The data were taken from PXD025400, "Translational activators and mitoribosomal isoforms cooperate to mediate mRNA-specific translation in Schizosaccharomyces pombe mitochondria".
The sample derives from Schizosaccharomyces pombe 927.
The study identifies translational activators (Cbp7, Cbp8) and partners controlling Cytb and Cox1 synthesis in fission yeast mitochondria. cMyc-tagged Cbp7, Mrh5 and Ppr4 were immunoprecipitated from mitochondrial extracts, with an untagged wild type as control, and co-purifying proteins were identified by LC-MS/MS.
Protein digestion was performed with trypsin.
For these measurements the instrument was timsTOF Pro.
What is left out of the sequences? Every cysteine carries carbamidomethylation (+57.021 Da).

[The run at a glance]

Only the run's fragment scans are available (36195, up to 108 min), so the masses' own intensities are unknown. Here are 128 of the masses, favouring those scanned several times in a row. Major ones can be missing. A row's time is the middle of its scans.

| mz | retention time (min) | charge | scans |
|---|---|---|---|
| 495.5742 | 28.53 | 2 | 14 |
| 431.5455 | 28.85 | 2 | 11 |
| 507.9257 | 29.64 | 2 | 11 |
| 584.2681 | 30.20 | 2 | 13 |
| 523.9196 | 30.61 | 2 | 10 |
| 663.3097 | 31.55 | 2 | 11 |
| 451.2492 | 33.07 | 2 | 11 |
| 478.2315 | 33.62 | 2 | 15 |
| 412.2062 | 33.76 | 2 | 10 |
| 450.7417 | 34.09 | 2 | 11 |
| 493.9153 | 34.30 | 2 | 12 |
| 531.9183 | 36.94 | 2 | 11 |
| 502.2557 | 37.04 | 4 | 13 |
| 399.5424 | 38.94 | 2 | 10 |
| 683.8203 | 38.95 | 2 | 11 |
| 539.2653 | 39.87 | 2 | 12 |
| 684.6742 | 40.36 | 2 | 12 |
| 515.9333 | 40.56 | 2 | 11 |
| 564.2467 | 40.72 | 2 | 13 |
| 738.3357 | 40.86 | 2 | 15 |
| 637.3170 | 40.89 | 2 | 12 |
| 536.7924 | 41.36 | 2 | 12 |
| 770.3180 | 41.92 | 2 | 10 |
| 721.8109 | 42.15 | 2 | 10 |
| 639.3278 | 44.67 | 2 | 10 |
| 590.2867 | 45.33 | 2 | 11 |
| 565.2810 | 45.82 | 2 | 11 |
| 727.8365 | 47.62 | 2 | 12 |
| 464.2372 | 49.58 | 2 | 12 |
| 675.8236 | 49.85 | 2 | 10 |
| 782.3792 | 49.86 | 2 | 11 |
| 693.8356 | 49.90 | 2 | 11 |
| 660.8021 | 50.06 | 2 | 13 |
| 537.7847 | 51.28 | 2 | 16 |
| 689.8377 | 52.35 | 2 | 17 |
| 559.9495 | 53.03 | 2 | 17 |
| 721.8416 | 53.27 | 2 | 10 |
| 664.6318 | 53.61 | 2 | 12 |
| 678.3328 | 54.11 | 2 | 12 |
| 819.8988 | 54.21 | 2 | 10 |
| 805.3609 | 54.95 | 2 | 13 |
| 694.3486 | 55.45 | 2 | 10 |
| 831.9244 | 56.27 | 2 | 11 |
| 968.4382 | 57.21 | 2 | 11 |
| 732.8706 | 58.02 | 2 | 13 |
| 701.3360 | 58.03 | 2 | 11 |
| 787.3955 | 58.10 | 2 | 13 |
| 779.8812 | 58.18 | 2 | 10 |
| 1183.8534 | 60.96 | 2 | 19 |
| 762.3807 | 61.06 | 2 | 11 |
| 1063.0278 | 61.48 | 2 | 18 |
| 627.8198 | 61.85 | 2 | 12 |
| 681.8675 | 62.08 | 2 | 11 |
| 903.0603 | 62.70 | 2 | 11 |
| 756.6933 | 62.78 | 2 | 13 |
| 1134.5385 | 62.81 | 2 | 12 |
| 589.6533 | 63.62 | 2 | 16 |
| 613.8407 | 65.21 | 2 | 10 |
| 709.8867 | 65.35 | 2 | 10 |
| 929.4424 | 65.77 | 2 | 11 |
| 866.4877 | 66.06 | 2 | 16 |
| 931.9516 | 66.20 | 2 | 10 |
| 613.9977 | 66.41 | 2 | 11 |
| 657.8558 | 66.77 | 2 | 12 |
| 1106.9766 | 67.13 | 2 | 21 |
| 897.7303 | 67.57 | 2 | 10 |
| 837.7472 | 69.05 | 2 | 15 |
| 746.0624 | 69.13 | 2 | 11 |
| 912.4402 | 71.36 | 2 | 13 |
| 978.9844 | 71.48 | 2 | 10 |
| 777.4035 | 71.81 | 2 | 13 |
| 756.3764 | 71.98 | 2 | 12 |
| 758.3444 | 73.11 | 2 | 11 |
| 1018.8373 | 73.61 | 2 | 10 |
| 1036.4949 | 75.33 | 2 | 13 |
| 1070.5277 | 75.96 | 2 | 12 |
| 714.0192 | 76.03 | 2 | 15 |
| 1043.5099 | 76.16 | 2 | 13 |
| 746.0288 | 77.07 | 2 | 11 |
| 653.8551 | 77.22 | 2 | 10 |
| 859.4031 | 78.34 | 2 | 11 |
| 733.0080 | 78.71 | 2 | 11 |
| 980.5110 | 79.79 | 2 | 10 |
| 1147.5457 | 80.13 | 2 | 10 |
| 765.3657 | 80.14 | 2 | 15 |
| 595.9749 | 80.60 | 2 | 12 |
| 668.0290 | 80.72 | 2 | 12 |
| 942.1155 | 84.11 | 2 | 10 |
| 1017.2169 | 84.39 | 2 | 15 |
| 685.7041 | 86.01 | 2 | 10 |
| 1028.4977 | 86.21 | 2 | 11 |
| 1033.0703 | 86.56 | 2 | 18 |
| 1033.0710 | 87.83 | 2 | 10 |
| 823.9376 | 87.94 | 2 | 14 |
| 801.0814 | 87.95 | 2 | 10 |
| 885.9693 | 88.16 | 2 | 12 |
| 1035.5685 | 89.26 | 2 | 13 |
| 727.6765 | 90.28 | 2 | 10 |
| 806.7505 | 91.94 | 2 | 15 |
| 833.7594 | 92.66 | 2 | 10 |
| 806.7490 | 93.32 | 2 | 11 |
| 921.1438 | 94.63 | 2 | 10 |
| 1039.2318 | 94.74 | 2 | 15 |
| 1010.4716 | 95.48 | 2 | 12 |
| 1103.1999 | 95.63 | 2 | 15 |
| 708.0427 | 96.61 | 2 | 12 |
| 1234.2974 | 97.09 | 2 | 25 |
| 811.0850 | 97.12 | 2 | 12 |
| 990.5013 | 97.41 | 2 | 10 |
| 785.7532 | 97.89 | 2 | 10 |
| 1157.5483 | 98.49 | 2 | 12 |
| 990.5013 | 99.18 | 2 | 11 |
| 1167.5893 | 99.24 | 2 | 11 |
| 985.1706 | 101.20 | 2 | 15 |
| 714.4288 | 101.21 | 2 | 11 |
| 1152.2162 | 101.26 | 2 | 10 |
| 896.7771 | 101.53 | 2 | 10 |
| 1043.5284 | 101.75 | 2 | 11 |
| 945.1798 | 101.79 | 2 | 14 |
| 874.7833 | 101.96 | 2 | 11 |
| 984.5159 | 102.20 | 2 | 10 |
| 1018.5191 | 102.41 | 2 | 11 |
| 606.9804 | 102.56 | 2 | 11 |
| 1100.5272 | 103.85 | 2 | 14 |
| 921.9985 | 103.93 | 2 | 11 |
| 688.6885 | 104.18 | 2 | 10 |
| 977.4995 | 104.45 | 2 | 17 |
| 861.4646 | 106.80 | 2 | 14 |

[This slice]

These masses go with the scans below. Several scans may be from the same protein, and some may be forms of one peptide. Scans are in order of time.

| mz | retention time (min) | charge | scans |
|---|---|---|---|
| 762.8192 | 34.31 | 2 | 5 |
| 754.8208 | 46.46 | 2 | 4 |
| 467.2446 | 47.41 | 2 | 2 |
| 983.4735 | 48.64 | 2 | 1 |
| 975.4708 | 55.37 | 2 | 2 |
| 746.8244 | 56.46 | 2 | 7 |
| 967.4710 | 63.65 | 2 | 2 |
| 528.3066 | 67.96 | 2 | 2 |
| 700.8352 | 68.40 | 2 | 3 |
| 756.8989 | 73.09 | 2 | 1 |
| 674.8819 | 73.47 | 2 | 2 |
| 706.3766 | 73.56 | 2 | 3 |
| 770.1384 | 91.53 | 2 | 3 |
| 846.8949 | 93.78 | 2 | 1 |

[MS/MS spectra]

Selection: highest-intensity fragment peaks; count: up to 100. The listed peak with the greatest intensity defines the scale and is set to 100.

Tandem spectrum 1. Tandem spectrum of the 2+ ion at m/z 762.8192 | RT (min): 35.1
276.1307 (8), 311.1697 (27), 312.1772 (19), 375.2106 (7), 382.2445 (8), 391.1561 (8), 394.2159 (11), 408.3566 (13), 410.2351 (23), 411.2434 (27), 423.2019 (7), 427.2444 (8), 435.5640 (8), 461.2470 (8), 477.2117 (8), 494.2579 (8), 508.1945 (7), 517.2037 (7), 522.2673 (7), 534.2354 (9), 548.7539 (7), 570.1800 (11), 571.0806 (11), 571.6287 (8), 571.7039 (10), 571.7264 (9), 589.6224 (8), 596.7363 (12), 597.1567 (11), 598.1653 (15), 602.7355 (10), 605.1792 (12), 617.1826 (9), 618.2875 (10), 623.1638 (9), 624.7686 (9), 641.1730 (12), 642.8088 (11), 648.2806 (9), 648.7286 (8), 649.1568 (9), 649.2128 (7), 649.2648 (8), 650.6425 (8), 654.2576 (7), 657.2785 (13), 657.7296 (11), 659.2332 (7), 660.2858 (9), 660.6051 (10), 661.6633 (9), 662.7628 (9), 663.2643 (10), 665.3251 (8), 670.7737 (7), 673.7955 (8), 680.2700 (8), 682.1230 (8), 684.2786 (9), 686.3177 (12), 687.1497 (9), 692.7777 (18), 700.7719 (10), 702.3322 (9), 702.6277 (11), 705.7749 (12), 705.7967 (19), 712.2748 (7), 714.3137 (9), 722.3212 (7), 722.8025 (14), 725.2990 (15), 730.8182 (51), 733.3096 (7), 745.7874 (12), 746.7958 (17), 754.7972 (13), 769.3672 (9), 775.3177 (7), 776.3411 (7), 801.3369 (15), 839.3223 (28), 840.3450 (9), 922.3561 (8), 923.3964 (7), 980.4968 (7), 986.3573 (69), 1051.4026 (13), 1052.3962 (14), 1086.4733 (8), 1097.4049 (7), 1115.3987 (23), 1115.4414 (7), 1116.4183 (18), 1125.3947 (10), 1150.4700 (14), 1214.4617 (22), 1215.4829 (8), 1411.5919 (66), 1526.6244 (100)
Rank 1: NPVVEM[+15.9949]DGDEM[+15.9949]TR
Probability: 0.99
Other candidates: n/a
From: Probable isocitrate dehydrogenase [NADP], mitochondrial (idp1, O14254)
Ion assignments: b3 311.1697, a4 382.2445, b4 410.2351, y3 423.2019, y4-H2O 534.2354, y5-H2O 649.2648, y11++ 657.2785, y12-CH4SO++ 673.7955, b6 686.3177, y12++ 705.7967, precursor-CH4SO++ 730.8182, y7-CH4SO 775.3177, b7 801.3369, y7 839.3223, b8-H2O 840.3450, y8-CH4SO 922.3561, y8 986.3573, y9-CH4SO 1051.4026, y9-H2O 1097.4049, y9 1115.3987, y10-CH4SO 1150.4700, y10 1214.4617

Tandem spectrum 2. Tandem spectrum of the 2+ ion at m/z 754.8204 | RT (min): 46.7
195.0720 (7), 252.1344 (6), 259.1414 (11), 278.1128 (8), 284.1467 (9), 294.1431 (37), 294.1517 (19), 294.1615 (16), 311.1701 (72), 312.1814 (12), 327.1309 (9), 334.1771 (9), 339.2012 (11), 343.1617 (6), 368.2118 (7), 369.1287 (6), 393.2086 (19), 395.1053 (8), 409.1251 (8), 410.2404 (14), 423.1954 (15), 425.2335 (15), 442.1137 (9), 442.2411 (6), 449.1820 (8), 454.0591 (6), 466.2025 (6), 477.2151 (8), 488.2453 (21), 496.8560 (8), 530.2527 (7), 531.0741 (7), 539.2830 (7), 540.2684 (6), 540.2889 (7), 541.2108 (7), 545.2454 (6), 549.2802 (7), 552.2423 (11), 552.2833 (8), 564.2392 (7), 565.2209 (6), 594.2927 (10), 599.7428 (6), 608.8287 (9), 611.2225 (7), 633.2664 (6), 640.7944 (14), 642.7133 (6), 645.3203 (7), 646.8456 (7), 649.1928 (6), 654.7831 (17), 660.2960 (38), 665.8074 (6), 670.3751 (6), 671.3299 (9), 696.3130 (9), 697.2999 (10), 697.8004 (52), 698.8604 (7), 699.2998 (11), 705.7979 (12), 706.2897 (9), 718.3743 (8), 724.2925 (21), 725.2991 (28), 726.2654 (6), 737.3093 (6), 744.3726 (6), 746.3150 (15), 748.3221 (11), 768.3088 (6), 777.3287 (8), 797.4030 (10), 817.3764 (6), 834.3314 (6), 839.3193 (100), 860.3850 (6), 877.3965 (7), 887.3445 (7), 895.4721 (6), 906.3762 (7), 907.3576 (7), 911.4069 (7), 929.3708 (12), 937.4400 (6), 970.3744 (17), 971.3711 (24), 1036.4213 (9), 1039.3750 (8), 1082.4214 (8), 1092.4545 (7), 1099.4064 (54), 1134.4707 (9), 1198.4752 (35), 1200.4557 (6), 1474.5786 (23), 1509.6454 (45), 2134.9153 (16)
Against scan 1, this peptide measures about 16.00 Da lighter. The peaks in common include that scan's b3, b4, y3 and y7. Moved by the same mass, divided by the ion's charge: that scan's y8 to 970.3744, y9 to 1099.4064, y10 to 1198.4752, y12++ to 697.8004.
Rank 1: NPVVEMDGDEM[+15.9949]TR
Probability: 0.99
Other candidates: n/a
From: Probable isocitrate dehydrogenase [NADP], mitochondrial (idp1, O14254)
Ion assignments: y2-NH3 259.1414, b3-NH3 294.1431, b3 311.1701, b4-NH3 393.2086, b4 410.2404, y3 423.1954, y4-CH4SO 488.2453, b5 539.2830, y4 552.2423, y10++ 599.7428, y6-CH4SO 660.2960, y12++ 697.8004, y6-H2O 706.2897, y6 724.2925, precursor-NH3++ 746.3150, y7 839.3193, y8 970.3744, y9 1099.4064, y10-CH4SO 1134.4707, y10 1198.4752

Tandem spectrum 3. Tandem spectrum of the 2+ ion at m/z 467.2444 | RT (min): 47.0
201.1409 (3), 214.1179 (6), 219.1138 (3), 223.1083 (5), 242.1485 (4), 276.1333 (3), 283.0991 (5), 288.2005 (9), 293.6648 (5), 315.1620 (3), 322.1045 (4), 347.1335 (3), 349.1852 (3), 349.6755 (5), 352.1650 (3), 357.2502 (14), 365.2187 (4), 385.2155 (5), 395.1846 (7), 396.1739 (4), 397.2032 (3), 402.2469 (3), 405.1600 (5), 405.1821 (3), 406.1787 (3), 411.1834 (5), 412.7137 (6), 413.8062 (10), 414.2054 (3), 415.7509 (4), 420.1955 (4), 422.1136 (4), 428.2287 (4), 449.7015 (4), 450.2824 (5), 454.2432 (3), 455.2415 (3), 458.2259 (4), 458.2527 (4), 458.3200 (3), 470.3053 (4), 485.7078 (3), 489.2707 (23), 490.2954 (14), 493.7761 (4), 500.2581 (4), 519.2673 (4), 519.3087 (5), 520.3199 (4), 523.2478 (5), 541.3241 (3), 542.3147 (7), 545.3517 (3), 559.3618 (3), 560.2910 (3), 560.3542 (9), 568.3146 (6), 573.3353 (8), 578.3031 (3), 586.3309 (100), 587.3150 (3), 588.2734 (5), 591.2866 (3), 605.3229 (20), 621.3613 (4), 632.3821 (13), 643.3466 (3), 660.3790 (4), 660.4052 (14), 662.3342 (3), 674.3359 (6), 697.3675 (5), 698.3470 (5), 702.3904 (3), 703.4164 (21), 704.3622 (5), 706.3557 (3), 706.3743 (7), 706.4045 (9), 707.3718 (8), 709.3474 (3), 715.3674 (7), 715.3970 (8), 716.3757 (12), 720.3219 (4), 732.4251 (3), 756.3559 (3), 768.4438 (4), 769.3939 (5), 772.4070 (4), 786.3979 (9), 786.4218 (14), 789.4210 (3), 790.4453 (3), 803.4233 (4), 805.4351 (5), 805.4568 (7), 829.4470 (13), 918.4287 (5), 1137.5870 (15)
Rank 1: FAEPSLNR
Probability: 0.99
Other candidates: n/a
From: Uncharacterized protein C24B10.04 (SPCC24B10.04, Q9P7K1)
Ion assignments: b2 219.1138, y5++ 293.6648, y6-H2O++ 349.1852, y6-NH3++ 349.6755, y3-NH3 385.2155, y3 402.2469, y4 489.2707, y5-H2O 568.3146, y5 586.3309, y6-H2O 697.3675, y6-NH3 698.3470, y6 715.3674, y7-NH3 769.3939, y7 786.4218

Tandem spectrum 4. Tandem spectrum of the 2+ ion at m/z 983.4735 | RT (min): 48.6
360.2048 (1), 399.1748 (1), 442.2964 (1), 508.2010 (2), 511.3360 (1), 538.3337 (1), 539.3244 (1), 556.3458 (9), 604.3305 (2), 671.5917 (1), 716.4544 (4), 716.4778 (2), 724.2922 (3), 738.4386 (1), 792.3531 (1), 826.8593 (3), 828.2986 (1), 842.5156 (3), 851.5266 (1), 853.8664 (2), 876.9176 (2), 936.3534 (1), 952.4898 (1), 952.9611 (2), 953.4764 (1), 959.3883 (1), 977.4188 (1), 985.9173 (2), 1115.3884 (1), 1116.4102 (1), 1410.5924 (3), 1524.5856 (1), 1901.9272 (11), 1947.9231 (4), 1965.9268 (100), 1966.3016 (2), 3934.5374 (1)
Rank 1: ITVKNPVVEM[+15.9949]DGDEM[+15.9949]TR
Probability: 0.90
Other candidates: n/a
From: Probable isocitrate dehydrogenase [NADP], mitochondrial (idp1, O14254)
Ion assignments: b4 442.2964, b5-H2O 538.3337, b5-NH3 539.3244, b5 556.3458, y6 724.2922, y14++ 826.8593, b8 851.5266, y9 1115.3884, y12 1410.5924

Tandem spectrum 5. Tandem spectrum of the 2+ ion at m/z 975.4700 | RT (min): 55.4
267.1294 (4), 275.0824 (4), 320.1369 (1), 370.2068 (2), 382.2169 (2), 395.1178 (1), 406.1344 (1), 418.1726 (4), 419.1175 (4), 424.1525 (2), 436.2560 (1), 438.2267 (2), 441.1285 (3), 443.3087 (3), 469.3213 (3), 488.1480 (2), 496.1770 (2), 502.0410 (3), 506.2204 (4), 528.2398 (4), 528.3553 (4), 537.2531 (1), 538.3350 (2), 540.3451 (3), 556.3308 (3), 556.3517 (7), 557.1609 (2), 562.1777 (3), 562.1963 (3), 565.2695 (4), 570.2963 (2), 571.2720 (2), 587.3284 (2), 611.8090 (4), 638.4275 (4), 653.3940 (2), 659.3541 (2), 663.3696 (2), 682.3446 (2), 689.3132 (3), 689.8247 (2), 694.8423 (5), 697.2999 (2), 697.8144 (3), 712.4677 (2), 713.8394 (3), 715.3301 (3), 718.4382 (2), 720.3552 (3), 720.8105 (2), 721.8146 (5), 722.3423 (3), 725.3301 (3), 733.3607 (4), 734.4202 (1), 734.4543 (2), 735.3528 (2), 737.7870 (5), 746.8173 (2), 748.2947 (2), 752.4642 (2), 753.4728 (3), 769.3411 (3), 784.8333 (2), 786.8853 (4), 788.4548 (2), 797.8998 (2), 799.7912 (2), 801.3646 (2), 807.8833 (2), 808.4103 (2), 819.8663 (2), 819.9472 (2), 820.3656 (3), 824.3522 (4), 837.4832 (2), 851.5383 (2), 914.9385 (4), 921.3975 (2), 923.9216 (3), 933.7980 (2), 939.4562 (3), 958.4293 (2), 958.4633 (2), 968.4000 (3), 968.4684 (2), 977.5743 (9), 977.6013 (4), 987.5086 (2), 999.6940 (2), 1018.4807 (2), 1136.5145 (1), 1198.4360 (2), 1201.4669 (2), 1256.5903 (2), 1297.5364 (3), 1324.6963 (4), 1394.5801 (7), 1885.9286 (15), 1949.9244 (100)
Compared with scan 4, this peptide measures about 16.01 Da lighter. Recurring here: that scan's b5 and b8. Shifted by that mass: scan 4's y12 to 1394.5801.
Rank 1: ITVKNPVVEM[+15.9949]DGDEMTR
Probability: 0.80
Other candidates: ITVKNPVVEMDGDEM[+15.9949]TR - 0.10
Positional isomers that this scan does not fully resolve.
From: Probable isocitrate dehydrogenase [NADP], mitochondrial (idp1, O14254)
Ion assignments, assuming the first: b5-H2O 538.3350, b5 556.3517, b6 653.3940, b7-H2O 734.4543, b7 752.4642, b8 851.5383, y11 1297.5364, y12 1394.5801, precursor 1949.9244

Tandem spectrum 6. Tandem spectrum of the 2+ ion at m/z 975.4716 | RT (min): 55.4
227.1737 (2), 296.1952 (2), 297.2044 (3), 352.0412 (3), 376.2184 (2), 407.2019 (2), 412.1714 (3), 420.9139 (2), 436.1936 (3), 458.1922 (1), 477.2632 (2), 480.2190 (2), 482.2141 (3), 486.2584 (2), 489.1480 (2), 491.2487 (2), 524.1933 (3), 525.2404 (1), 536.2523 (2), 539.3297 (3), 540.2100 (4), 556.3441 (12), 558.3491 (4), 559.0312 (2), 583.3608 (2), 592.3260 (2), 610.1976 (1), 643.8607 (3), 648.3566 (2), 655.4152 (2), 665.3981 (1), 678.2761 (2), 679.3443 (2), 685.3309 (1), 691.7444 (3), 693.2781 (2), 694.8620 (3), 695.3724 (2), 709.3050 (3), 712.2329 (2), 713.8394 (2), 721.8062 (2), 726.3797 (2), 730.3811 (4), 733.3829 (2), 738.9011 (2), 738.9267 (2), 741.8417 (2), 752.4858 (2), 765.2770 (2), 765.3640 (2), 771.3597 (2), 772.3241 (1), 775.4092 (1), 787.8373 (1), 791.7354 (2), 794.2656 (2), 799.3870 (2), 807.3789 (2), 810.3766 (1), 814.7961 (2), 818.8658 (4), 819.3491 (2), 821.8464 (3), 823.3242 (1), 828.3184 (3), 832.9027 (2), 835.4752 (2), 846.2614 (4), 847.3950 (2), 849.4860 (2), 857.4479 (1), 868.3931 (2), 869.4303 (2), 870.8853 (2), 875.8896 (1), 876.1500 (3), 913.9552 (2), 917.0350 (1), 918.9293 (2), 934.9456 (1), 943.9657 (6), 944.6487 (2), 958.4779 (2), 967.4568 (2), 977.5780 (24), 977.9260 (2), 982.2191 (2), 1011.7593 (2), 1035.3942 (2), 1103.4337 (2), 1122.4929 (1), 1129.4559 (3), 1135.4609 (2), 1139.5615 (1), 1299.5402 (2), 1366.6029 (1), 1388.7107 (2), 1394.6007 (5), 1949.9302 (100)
Compared with scan 4, the neutral mass is about 16.00 Da lighter. Recurring here: that scan's b5. Moved by the same mass, divided by the ion's charge: scan 4's y12 to 1394.6007, y14++ to 818.8658.
Rank 1: ITVKNPVVEM[+15.9949]DGDEMTR
Probability: 0.90
Other candidates: n/a
From: Probable isocitrate dehydrogenase [NADP], mitochondrial (idp1, O14254)
Ion assignments: b3-H2O 296.1952, y3 407.2019, y4 536.2523, b5 556.3441, y14++ 818.8658, y7 823.3242, y15++ 868.3931, y16++ 918.9293, y12 1394.6007, precursor 1949.9302

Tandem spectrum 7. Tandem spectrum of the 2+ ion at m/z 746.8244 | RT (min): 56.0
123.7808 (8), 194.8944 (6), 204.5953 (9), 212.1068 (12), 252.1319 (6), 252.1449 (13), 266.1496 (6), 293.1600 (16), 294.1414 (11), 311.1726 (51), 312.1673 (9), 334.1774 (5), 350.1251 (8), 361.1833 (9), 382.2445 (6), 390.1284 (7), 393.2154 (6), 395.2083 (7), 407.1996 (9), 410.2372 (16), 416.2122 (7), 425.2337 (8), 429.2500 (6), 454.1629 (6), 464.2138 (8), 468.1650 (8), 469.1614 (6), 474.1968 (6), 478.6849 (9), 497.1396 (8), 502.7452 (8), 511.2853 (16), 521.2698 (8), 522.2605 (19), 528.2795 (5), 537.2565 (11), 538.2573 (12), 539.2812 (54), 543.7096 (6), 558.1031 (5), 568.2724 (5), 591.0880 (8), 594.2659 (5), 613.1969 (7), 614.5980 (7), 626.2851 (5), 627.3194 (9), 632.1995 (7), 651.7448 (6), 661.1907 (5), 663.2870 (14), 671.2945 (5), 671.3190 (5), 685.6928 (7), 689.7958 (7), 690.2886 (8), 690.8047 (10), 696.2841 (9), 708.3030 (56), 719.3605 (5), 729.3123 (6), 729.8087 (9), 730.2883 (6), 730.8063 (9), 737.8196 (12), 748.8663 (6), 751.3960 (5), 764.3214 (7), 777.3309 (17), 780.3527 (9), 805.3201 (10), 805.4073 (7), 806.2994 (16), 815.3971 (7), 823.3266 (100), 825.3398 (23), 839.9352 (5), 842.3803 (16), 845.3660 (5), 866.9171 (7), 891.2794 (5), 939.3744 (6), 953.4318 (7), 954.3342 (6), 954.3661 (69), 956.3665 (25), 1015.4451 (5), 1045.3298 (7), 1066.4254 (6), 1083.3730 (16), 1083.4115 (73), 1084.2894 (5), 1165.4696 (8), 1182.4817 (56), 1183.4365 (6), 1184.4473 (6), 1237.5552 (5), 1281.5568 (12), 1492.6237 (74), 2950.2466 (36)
Relative to scan 2, the neutral mass is about 15.99 Da lighter. Recurring here: scan 2's b3, b4 and b5. Moved by the same mass: scan 2's y3 to 407.1996, y6 to 708.3030, y7 to 823.3266, y8 to 954.3661, y9 to 1083.4115.
Rank 1: NPVVEMDGDEMTR
Probability: 0.99
Other candidates: n/a
From: Probable isocitrate dehydrogenase [NADP], mitochondrial (idp1, O14254)
Ion assignments: b2 212.1068, b3-H2O 293.1600, b3-NH3 294.1414, b3 311.1726, a4 382.2445, b4-NH3 393.2154, y3 407.1996, b4 410.2372, a5 511.2853, b5-H2O 521.2698, b5-NH3 522.2605, b5 539.2812, y12++ 689.7958, y6-H2O 690.2886, y6 708.3030, precursor-H2O++ 737.8196, y7-H2O 805.3201, y7-NH3 806.2994, y7 823.3266, b8-NH3 825.3398, b8 842.3803, b9-H2O 939.3744, y8 954.3661, y9 1083.4115, y10-NH3 1165.4696, y10 1182.4817, y11 1281.5568

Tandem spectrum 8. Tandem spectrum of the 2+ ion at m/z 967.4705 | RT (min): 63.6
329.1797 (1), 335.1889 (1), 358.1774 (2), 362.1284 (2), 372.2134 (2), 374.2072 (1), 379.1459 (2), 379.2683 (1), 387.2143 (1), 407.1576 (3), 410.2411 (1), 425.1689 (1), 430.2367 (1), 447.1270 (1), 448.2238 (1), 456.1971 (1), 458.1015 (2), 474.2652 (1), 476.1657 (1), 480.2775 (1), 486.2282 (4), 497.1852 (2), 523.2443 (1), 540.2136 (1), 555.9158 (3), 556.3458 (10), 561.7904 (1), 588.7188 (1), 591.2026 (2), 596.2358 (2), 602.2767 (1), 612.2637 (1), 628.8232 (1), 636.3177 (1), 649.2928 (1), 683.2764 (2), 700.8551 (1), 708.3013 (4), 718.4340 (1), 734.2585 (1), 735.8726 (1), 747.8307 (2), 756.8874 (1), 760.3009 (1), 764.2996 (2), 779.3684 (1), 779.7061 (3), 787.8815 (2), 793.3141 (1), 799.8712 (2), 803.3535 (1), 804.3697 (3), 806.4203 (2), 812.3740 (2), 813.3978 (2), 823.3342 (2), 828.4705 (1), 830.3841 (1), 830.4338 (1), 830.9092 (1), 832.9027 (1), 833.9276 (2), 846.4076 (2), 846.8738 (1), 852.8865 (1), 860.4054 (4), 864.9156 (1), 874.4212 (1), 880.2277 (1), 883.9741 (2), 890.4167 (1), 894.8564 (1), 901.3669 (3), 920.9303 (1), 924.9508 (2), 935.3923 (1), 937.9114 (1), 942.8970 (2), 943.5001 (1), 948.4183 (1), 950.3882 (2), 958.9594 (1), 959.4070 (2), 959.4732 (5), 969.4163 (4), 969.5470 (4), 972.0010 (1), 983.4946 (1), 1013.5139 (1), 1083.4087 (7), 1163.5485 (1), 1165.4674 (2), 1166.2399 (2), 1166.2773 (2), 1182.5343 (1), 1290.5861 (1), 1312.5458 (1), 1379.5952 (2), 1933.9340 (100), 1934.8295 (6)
Rank 1: ITVKNPVVEMDGDEMTR
Probability: 0.90
Other candidates: n/a
From: Probable isocitrate dehydrogenase [NADP], mitochondrial (idp1, O14254)
Ion assignments: b5 556.3458, y6 708.3013, y15++ 860.4054, precursor-NH3++ 958.9594, y9 1083.4087, precursor 1933.9340

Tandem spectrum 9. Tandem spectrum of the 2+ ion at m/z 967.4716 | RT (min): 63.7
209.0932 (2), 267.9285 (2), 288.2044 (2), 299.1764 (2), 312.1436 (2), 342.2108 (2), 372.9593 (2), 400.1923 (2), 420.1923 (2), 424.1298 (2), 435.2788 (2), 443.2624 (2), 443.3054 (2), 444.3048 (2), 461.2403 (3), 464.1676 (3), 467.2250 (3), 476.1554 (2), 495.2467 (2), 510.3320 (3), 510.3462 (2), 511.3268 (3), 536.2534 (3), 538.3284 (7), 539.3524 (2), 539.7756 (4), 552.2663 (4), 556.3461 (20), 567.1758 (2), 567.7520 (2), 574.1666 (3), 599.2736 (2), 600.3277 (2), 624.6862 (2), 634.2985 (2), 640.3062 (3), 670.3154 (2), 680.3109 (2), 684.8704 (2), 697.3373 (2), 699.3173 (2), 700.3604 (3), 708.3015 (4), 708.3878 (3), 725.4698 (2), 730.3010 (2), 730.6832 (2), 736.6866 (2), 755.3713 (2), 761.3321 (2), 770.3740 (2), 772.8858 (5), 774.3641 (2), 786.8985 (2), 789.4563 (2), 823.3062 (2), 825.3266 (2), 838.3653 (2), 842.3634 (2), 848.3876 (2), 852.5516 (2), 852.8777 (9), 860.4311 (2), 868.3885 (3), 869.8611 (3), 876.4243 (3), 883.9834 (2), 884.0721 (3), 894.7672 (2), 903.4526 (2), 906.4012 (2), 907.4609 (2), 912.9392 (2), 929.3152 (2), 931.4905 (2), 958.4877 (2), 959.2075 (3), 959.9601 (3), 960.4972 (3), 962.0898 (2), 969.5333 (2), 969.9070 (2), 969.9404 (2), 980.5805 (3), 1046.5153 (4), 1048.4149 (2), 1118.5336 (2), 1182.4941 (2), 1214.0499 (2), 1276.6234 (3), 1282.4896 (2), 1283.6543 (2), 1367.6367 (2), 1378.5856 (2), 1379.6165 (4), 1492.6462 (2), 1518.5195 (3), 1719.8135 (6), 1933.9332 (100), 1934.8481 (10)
Relative to scan 6, the neutral mass is about 16.00 Da lighter. Shared peaks include scan 6's b5 and y4. Shifted by that mass: that scan's y12 to 1378.5856.
Rank 1: ITVKNPVVEMDGDEMTR
Probability: 0.90
Other candidates: n/a
From: Probable isocitrate dehydrogenase [NADP], mitochondrial (idp1, O14254)
Ion assignments: y4 536.2534, b5-H2O 538.3284, b5 556.3461, y6 708.3015, b14-H2O++ 755.3713, b9 980.5805, y10 1182.4941, b12 1283.6543, y12 1378.5856, y13 1492.6462, y15 1719.8135, precursor 1933.9332

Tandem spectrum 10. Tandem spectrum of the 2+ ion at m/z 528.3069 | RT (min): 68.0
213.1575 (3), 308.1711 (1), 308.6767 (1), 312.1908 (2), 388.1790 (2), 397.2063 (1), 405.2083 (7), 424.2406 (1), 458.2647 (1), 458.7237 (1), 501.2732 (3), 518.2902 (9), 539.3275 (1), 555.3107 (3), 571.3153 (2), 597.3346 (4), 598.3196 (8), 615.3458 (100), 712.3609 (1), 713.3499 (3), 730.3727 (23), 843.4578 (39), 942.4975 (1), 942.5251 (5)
Rank 1: LVIDPLTER
Probability: 0.99
Other candidates: n/a
From: Probable RNA-binding protein sce3 (sce3, O14369)
Ion assignments: b2 213.1575, int PLT 312.1908, y3-NH3 388.1790, y3 405.2083, y4 518.2902, y5-H2O 597.3346, y5-NH3 598.3196, y5 615.3458, y6-H2O 712.3609, y6-NH3 713.3499, y6 730.3727, y7 843.4578, y8 942.5251

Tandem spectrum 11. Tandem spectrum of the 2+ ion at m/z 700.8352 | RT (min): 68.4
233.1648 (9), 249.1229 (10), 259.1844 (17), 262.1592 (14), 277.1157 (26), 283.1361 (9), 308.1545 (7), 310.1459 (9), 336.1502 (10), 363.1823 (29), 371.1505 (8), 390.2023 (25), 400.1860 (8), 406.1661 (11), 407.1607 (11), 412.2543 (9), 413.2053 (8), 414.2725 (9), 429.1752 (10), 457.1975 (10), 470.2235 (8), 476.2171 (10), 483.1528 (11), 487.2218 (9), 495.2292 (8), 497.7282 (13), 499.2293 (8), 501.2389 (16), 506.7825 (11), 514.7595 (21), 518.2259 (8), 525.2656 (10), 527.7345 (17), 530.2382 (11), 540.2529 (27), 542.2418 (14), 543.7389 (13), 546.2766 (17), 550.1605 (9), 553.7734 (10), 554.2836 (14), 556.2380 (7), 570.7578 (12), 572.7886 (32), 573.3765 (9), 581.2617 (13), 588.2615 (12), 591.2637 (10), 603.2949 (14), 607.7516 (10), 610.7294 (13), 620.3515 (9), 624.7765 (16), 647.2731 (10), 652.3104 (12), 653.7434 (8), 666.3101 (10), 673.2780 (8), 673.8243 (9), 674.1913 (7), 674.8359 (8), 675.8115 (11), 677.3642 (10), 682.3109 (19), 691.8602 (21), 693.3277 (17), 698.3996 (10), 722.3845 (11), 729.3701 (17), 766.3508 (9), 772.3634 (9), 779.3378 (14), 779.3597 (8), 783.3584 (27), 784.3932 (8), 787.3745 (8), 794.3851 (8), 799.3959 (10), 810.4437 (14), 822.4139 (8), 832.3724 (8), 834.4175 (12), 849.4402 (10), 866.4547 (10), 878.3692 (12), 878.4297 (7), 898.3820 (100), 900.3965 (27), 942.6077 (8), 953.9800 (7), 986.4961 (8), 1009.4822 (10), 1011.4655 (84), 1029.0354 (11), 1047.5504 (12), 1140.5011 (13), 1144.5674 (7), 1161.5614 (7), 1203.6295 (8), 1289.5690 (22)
Rank 1: LFEIDTTSMSEK
Probability: 0.99
Other candidates: n/a
From: Probable coatomer subunit epsilon (sec28, O74767)
Ion assignments: a2 233.1648, y3 363.1823, b3 390.2023, int TSMS 407.1607, y4-H2O 476.2171, y9-NH3++ 497.7282, y10++ 570.7578, y5 581.2617, y6 682.3109, y7 783.3584, y8 898.3820, y9 1011.4655, y10 1140.5011

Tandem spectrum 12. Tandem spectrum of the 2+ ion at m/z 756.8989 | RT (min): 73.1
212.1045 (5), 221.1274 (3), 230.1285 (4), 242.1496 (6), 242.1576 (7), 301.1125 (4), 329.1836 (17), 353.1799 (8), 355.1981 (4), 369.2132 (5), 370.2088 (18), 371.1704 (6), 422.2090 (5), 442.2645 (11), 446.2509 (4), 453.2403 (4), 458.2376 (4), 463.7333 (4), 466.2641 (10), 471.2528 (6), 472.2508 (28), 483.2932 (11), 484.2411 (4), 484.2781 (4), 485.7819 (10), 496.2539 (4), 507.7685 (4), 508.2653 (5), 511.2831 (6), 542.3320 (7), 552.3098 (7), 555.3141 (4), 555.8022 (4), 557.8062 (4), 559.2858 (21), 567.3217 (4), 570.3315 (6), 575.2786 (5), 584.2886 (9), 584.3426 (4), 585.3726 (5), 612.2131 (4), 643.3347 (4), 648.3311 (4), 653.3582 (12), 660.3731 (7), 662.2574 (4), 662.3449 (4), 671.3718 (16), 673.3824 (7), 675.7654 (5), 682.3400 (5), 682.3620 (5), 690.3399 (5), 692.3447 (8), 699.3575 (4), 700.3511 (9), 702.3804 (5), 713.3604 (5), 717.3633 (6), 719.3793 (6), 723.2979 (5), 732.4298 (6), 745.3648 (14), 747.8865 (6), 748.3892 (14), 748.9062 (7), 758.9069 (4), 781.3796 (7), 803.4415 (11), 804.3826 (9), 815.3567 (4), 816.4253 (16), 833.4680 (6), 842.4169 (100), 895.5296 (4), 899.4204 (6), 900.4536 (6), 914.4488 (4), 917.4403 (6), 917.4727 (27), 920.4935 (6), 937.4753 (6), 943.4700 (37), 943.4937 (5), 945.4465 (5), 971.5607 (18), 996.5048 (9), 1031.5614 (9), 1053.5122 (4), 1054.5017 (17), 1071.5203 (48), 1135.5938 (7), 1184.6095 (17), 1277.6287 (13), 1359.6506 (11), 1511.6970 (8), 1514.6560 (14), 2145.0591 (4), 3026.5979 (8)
Rank 1: SLQLQTPWSPEAR
Probability: 0.99
Other candidates: n/a
From: Uncharacterized protein C24B10.04 (SPCC24B10.04, Q9P7K1)
Ion assignments: int LQ 242.1496, b3 329.1836, int QLQ 370.2088, int PWS 371.1704, b4 442.2645, y4 472.2508, int LQLQ 483.2932, a5 542.3320, b5-H2O 552.3098, y5 559.2858, b5 570.3315, y10-NH3++ 584.2886, y11-NH3++ 648.3311, b6-H2O 653.3582, b6 671.3718, y6 745.3648, precursor-H2O++ 747.8865, precursor-NH3++ 748.3892, y7 842.4169, b8-NH3 937.4753, y8 943.4700, y9-H2O 1053.5122, y9-NH3 1054.5017, y9 1071.5203, y10 1184.6095

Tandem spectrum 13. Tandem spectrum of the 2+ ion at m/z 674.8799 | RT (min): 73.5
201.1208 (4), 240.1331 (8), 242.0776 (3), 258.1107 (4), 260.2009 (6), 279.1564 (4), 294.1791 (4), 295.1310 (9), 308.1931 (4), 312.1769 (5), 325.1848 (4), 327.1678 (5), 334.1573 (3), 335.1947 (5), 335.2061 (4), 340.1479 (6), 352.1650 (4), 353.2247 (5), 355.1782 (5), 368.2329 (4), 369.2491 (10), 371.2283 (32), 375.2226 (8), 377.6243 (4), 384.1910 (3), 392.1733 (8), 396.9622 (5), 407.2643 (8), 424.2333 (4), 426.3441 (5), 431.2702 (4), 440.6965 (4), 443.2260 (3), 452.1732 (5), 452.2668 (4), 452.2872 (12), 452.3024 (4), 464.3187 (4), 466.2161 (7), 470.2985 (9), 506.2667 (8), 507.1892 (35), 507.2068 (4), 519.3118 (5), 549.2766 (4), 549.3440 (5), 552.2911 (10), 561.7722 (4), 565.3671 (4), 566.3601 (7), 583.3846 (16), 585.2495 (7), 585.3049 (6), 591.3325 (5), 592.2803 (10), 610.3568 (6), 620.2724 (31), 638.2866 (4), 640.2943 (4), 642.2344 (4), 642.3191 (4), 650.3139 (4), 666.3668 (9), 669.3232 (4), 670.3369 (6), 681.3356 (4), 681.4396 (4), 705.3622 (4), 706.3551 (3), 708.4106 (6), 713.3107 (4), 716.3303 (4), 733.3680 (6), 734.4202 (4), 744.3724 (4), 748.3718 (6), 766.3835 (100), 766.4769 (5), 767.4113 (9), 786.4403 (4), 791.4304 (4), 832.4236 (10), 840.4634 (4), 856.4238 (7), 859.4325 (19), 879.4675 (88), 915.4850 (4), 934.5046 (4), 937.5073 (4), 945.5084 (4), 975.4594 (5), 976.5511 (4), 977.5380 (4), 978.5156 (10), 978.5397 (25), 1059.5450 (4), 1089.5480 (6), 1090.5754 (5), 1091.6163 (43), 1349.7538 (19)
Rank 1: EKLVLPYMDIK
Probability: 0.99
Other candidates: n/a
From: Probable isocitrate dehydrogenase [NADP], mitochondrial (idp1, O14254)
Ion assignments: b2-H2O 240.1331, y2 260.2009, b3-H2O 353.2247, b3 371.2283, y3 375.2226, b4-H2O 452.2872, b4 470.2985, y4 506.2667, int PYMD 507.1892, b5-H2O 565.3671, b5-NH3 566.3601, b5 583.3846, y10++ 610.3568, int PYMDI 620.2724, precursor-NH3++ 666.3668, y5 669.3232, y6-H2O 748.3718, y6 766.3835, y7 879.4675, y8 978.5397, b9 1089.5480, y9 1091.6163

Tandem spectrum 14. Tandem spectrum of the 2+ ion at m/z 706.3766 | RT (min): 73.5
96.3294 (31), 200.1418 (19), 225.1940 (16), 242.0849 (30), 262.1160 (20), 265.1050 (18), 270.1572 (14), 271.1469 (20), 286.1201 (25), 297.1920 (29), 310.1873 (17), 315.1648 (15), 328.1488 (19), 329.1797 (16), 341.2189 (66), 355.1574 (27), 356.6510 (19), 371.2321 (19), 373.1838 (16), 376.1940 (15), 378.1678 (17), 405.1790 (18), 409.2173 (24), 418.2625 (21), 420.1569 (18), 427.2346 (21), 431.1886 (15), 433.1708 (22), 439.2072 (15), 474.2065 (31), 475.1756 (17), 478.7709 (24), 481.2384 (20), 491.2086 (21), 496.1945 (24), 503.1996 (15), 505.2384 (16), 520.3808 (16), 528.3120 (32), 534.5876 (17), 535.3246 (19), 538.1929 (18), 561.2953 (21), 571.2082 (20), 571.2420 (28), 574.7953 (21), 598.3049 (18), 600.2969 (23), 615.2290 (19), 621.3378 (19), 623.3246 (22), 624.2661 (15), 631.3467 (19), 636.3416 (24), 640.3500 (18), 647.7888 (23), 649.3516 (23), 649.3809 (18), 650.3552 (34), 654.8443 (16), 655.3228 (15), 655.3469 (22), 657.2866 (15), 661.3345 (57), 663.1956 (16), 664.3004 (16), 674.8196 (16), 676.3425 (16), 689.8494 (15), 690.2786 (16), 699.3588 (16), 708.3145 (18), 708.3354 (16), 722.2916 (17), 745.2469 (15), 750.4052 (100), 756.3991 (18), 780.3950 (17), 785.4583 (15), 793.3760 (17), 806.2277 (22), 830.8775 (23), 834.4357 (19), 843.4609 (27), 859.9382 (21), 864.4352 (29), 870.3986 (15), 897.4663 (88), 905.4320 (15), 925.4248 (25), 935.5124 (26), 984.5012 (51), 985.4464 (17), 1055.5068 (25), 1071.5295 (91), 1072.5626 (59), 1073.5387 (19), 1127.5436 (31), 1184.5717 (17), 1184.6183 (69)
Rank 1: NILSSFTNSSTLK
Probability: 0.99
Other candidates: n/a
From: Probable coatomer subunit epsilon (sec28, O74767)
Ion assignments: a2 200.1418, b3 341.2189, y6-H2O 631.3467, y12-H2O++ 640.3500, y6 649.3516, y7 750.4052, y8 897.4663, y9 984.5012, y10 1071.5295, y11 1184.6183

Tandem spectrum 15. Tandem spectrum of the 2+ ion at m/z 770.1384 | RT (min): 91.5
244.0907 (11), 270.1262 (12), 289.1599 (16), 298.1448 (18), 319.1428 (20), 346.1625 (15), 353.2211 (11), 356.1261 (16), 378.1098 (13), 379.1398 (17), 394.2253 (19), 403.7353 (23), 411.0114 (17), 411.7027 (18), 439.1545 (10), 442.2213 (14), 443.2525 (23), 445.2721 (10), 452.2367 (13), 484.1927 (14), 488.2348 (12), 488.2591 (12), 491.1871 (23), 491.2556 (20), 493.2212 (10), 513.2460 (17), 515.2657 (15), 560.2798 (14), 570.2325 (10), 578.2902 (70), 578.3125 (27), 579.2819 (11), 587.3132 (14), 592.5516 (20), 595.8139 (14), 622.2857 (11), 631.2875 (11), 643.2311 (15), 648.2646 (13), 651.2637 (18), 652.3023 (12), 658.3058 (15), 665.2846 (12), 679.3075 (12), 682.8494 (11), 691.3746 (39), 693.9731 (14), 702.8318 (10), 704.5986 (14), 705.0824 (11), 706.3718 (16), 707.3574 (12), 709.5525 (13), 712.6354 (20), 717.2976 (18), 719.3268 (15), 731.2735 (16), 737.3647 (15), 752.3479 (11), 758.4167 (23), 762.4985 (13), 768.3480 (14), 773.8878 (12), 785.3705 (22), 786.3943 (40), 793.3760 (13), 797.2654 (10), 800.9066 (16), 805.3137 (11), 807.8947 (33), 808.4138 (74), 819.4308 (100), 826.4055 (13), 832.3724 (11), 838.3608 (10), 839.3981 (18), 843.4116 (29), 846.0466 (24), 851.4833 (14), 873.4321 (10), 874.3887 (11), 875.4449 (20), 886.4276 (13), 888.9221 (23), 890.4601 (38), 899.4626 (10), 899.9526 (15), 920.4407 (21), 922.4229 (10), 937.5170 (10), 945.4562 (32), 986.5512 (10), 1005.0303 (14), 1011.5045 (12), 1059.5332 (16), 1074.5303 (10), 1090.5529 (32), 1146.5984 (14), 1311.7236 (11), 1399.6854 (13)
Rank 1: not identified

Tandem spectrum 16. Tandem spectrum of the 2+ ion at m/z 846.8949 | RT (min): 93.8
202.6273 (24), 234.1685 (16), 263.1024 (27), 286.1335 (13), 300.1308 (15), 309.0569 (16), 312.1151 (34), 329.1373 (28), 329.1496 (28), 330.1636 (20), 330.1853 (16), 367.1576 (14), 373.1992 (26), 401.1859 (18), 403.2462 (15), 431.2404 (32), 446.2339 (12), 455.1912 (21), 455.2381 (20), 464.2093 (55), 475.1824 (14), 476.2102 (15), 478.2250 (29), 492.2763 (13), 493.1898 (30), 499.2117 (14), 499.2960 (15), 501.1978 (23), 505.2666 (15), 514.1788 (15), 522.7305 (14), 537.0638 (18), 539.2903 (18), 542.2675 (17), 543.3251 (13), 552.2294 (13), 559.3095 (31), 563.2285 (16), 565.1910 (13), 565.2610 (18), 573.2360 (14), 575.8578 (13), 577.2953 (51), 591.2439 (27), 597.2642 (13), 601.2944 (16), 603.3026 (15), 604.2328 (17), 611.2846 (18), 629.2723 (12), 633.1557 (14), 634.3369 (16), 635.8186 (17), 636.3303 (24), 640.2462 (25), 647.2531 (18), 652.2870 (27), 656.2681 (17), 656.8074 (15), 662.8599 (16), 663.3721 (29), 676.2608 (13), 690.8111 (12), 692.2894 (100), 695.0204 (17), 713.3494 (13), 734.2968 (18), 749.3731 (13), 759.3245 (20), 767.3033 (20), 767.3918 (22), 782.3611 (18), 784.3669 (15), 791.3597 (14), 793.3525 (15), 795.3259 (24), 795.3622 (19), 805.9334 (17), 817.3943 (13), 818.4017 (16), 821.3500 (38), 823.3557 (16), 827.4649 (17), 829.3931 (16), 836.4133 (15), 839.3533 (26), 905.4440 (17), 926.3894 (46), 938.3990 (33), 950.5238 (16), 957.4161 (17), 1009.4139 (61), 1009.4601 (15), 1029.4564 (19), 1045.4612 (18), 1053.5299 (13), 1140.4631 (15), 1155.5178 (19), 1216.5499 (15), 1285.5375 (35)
Rank 1: AQEFDTFSTQFLSTA
Probability: 0.99
Other candidates: n/a
From: Probable coatomer subunit epsilon (sec28, O74767)
Ion assignments: b3-NH3 312.1151, b3 329.1496, b4 476.2102, int EFDT 493.1898, b5-H2O 573.2360, b5 591.2439, b6 692.2894, y7-H2O 749.3731, y7 767.3918, b7-H2O 821.3500, y8-H2O 836.4133, b7 839.3533, b8 926.3894, b9-H2O 1009.4139, b10 1155.5178, b11-NH3 1285.5375

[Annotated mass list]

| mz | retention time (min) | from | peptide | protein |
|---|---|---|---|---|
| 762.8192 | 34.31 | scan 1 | NPVVEM[+15.9949]DGDEM[+15.9949]TR | idp1 |
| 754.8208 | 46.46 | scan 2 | NPVVEMDGDEM[+15.9949]TR | idp1 |
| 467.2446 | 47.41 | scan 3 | FAEPSLNR | SPCC24B10.04 |
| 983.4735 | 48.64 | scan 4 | ITVKNPVVEM[+15.9949]DGDEM[+15.9949]TR | idp1 |
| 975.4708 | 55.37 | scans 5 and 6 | ITVKNPVVEM[+15.9949]DGDEMTR | idp1 |
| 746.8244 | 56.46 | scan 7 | NPVVEMDGDEMTR | idp1 |
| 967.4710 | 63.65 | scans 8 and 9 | ITVKNPVVEMDGDEMTR | idp1 |
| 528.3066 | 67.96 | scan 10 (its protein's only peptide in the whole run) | LVIDPLTER | sce3 (rests on one peptide) |
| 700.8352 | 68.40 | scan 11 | LFEIDTTSMSEK | sec28 |
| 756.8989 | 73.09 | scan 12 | SLQLQTPWSPEAR | SPCC24B10.04 |
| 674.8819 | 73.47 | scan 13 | EKLVLPYMDIK | idp1 |
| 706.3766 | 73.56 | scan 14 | NILSSFTNSSTLK | sec28 |
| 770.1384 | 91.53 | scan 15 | unknown | - |
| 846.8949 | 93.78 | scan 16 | AQEFDTFSTQFLSTA | sec28 |

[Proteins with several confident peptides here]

- Scans 1, 2, 4, 5, 6, 7, 8, 9 and 13: 3 peptides of Probable isocitrate dehydrogenase [NADP], mitochondrial (idp1, O14254). These scans cover residues 35-51 and 59-69 of its 439 residues.
- Scans 3 and 12: 2 peptides of Uncharacterized protein C24B10.04 (SPCC24B10.04, Q9P7K1). These scans cover residues 82-89 and 102-114 of its 199 residues.
- Scans 11, 14 and 16: 3 peptides of Probable coatomer subunit epsilon (sec28, O74767). These scans cover residues 27-38, 253-265 and 274-288 of its 288 residues.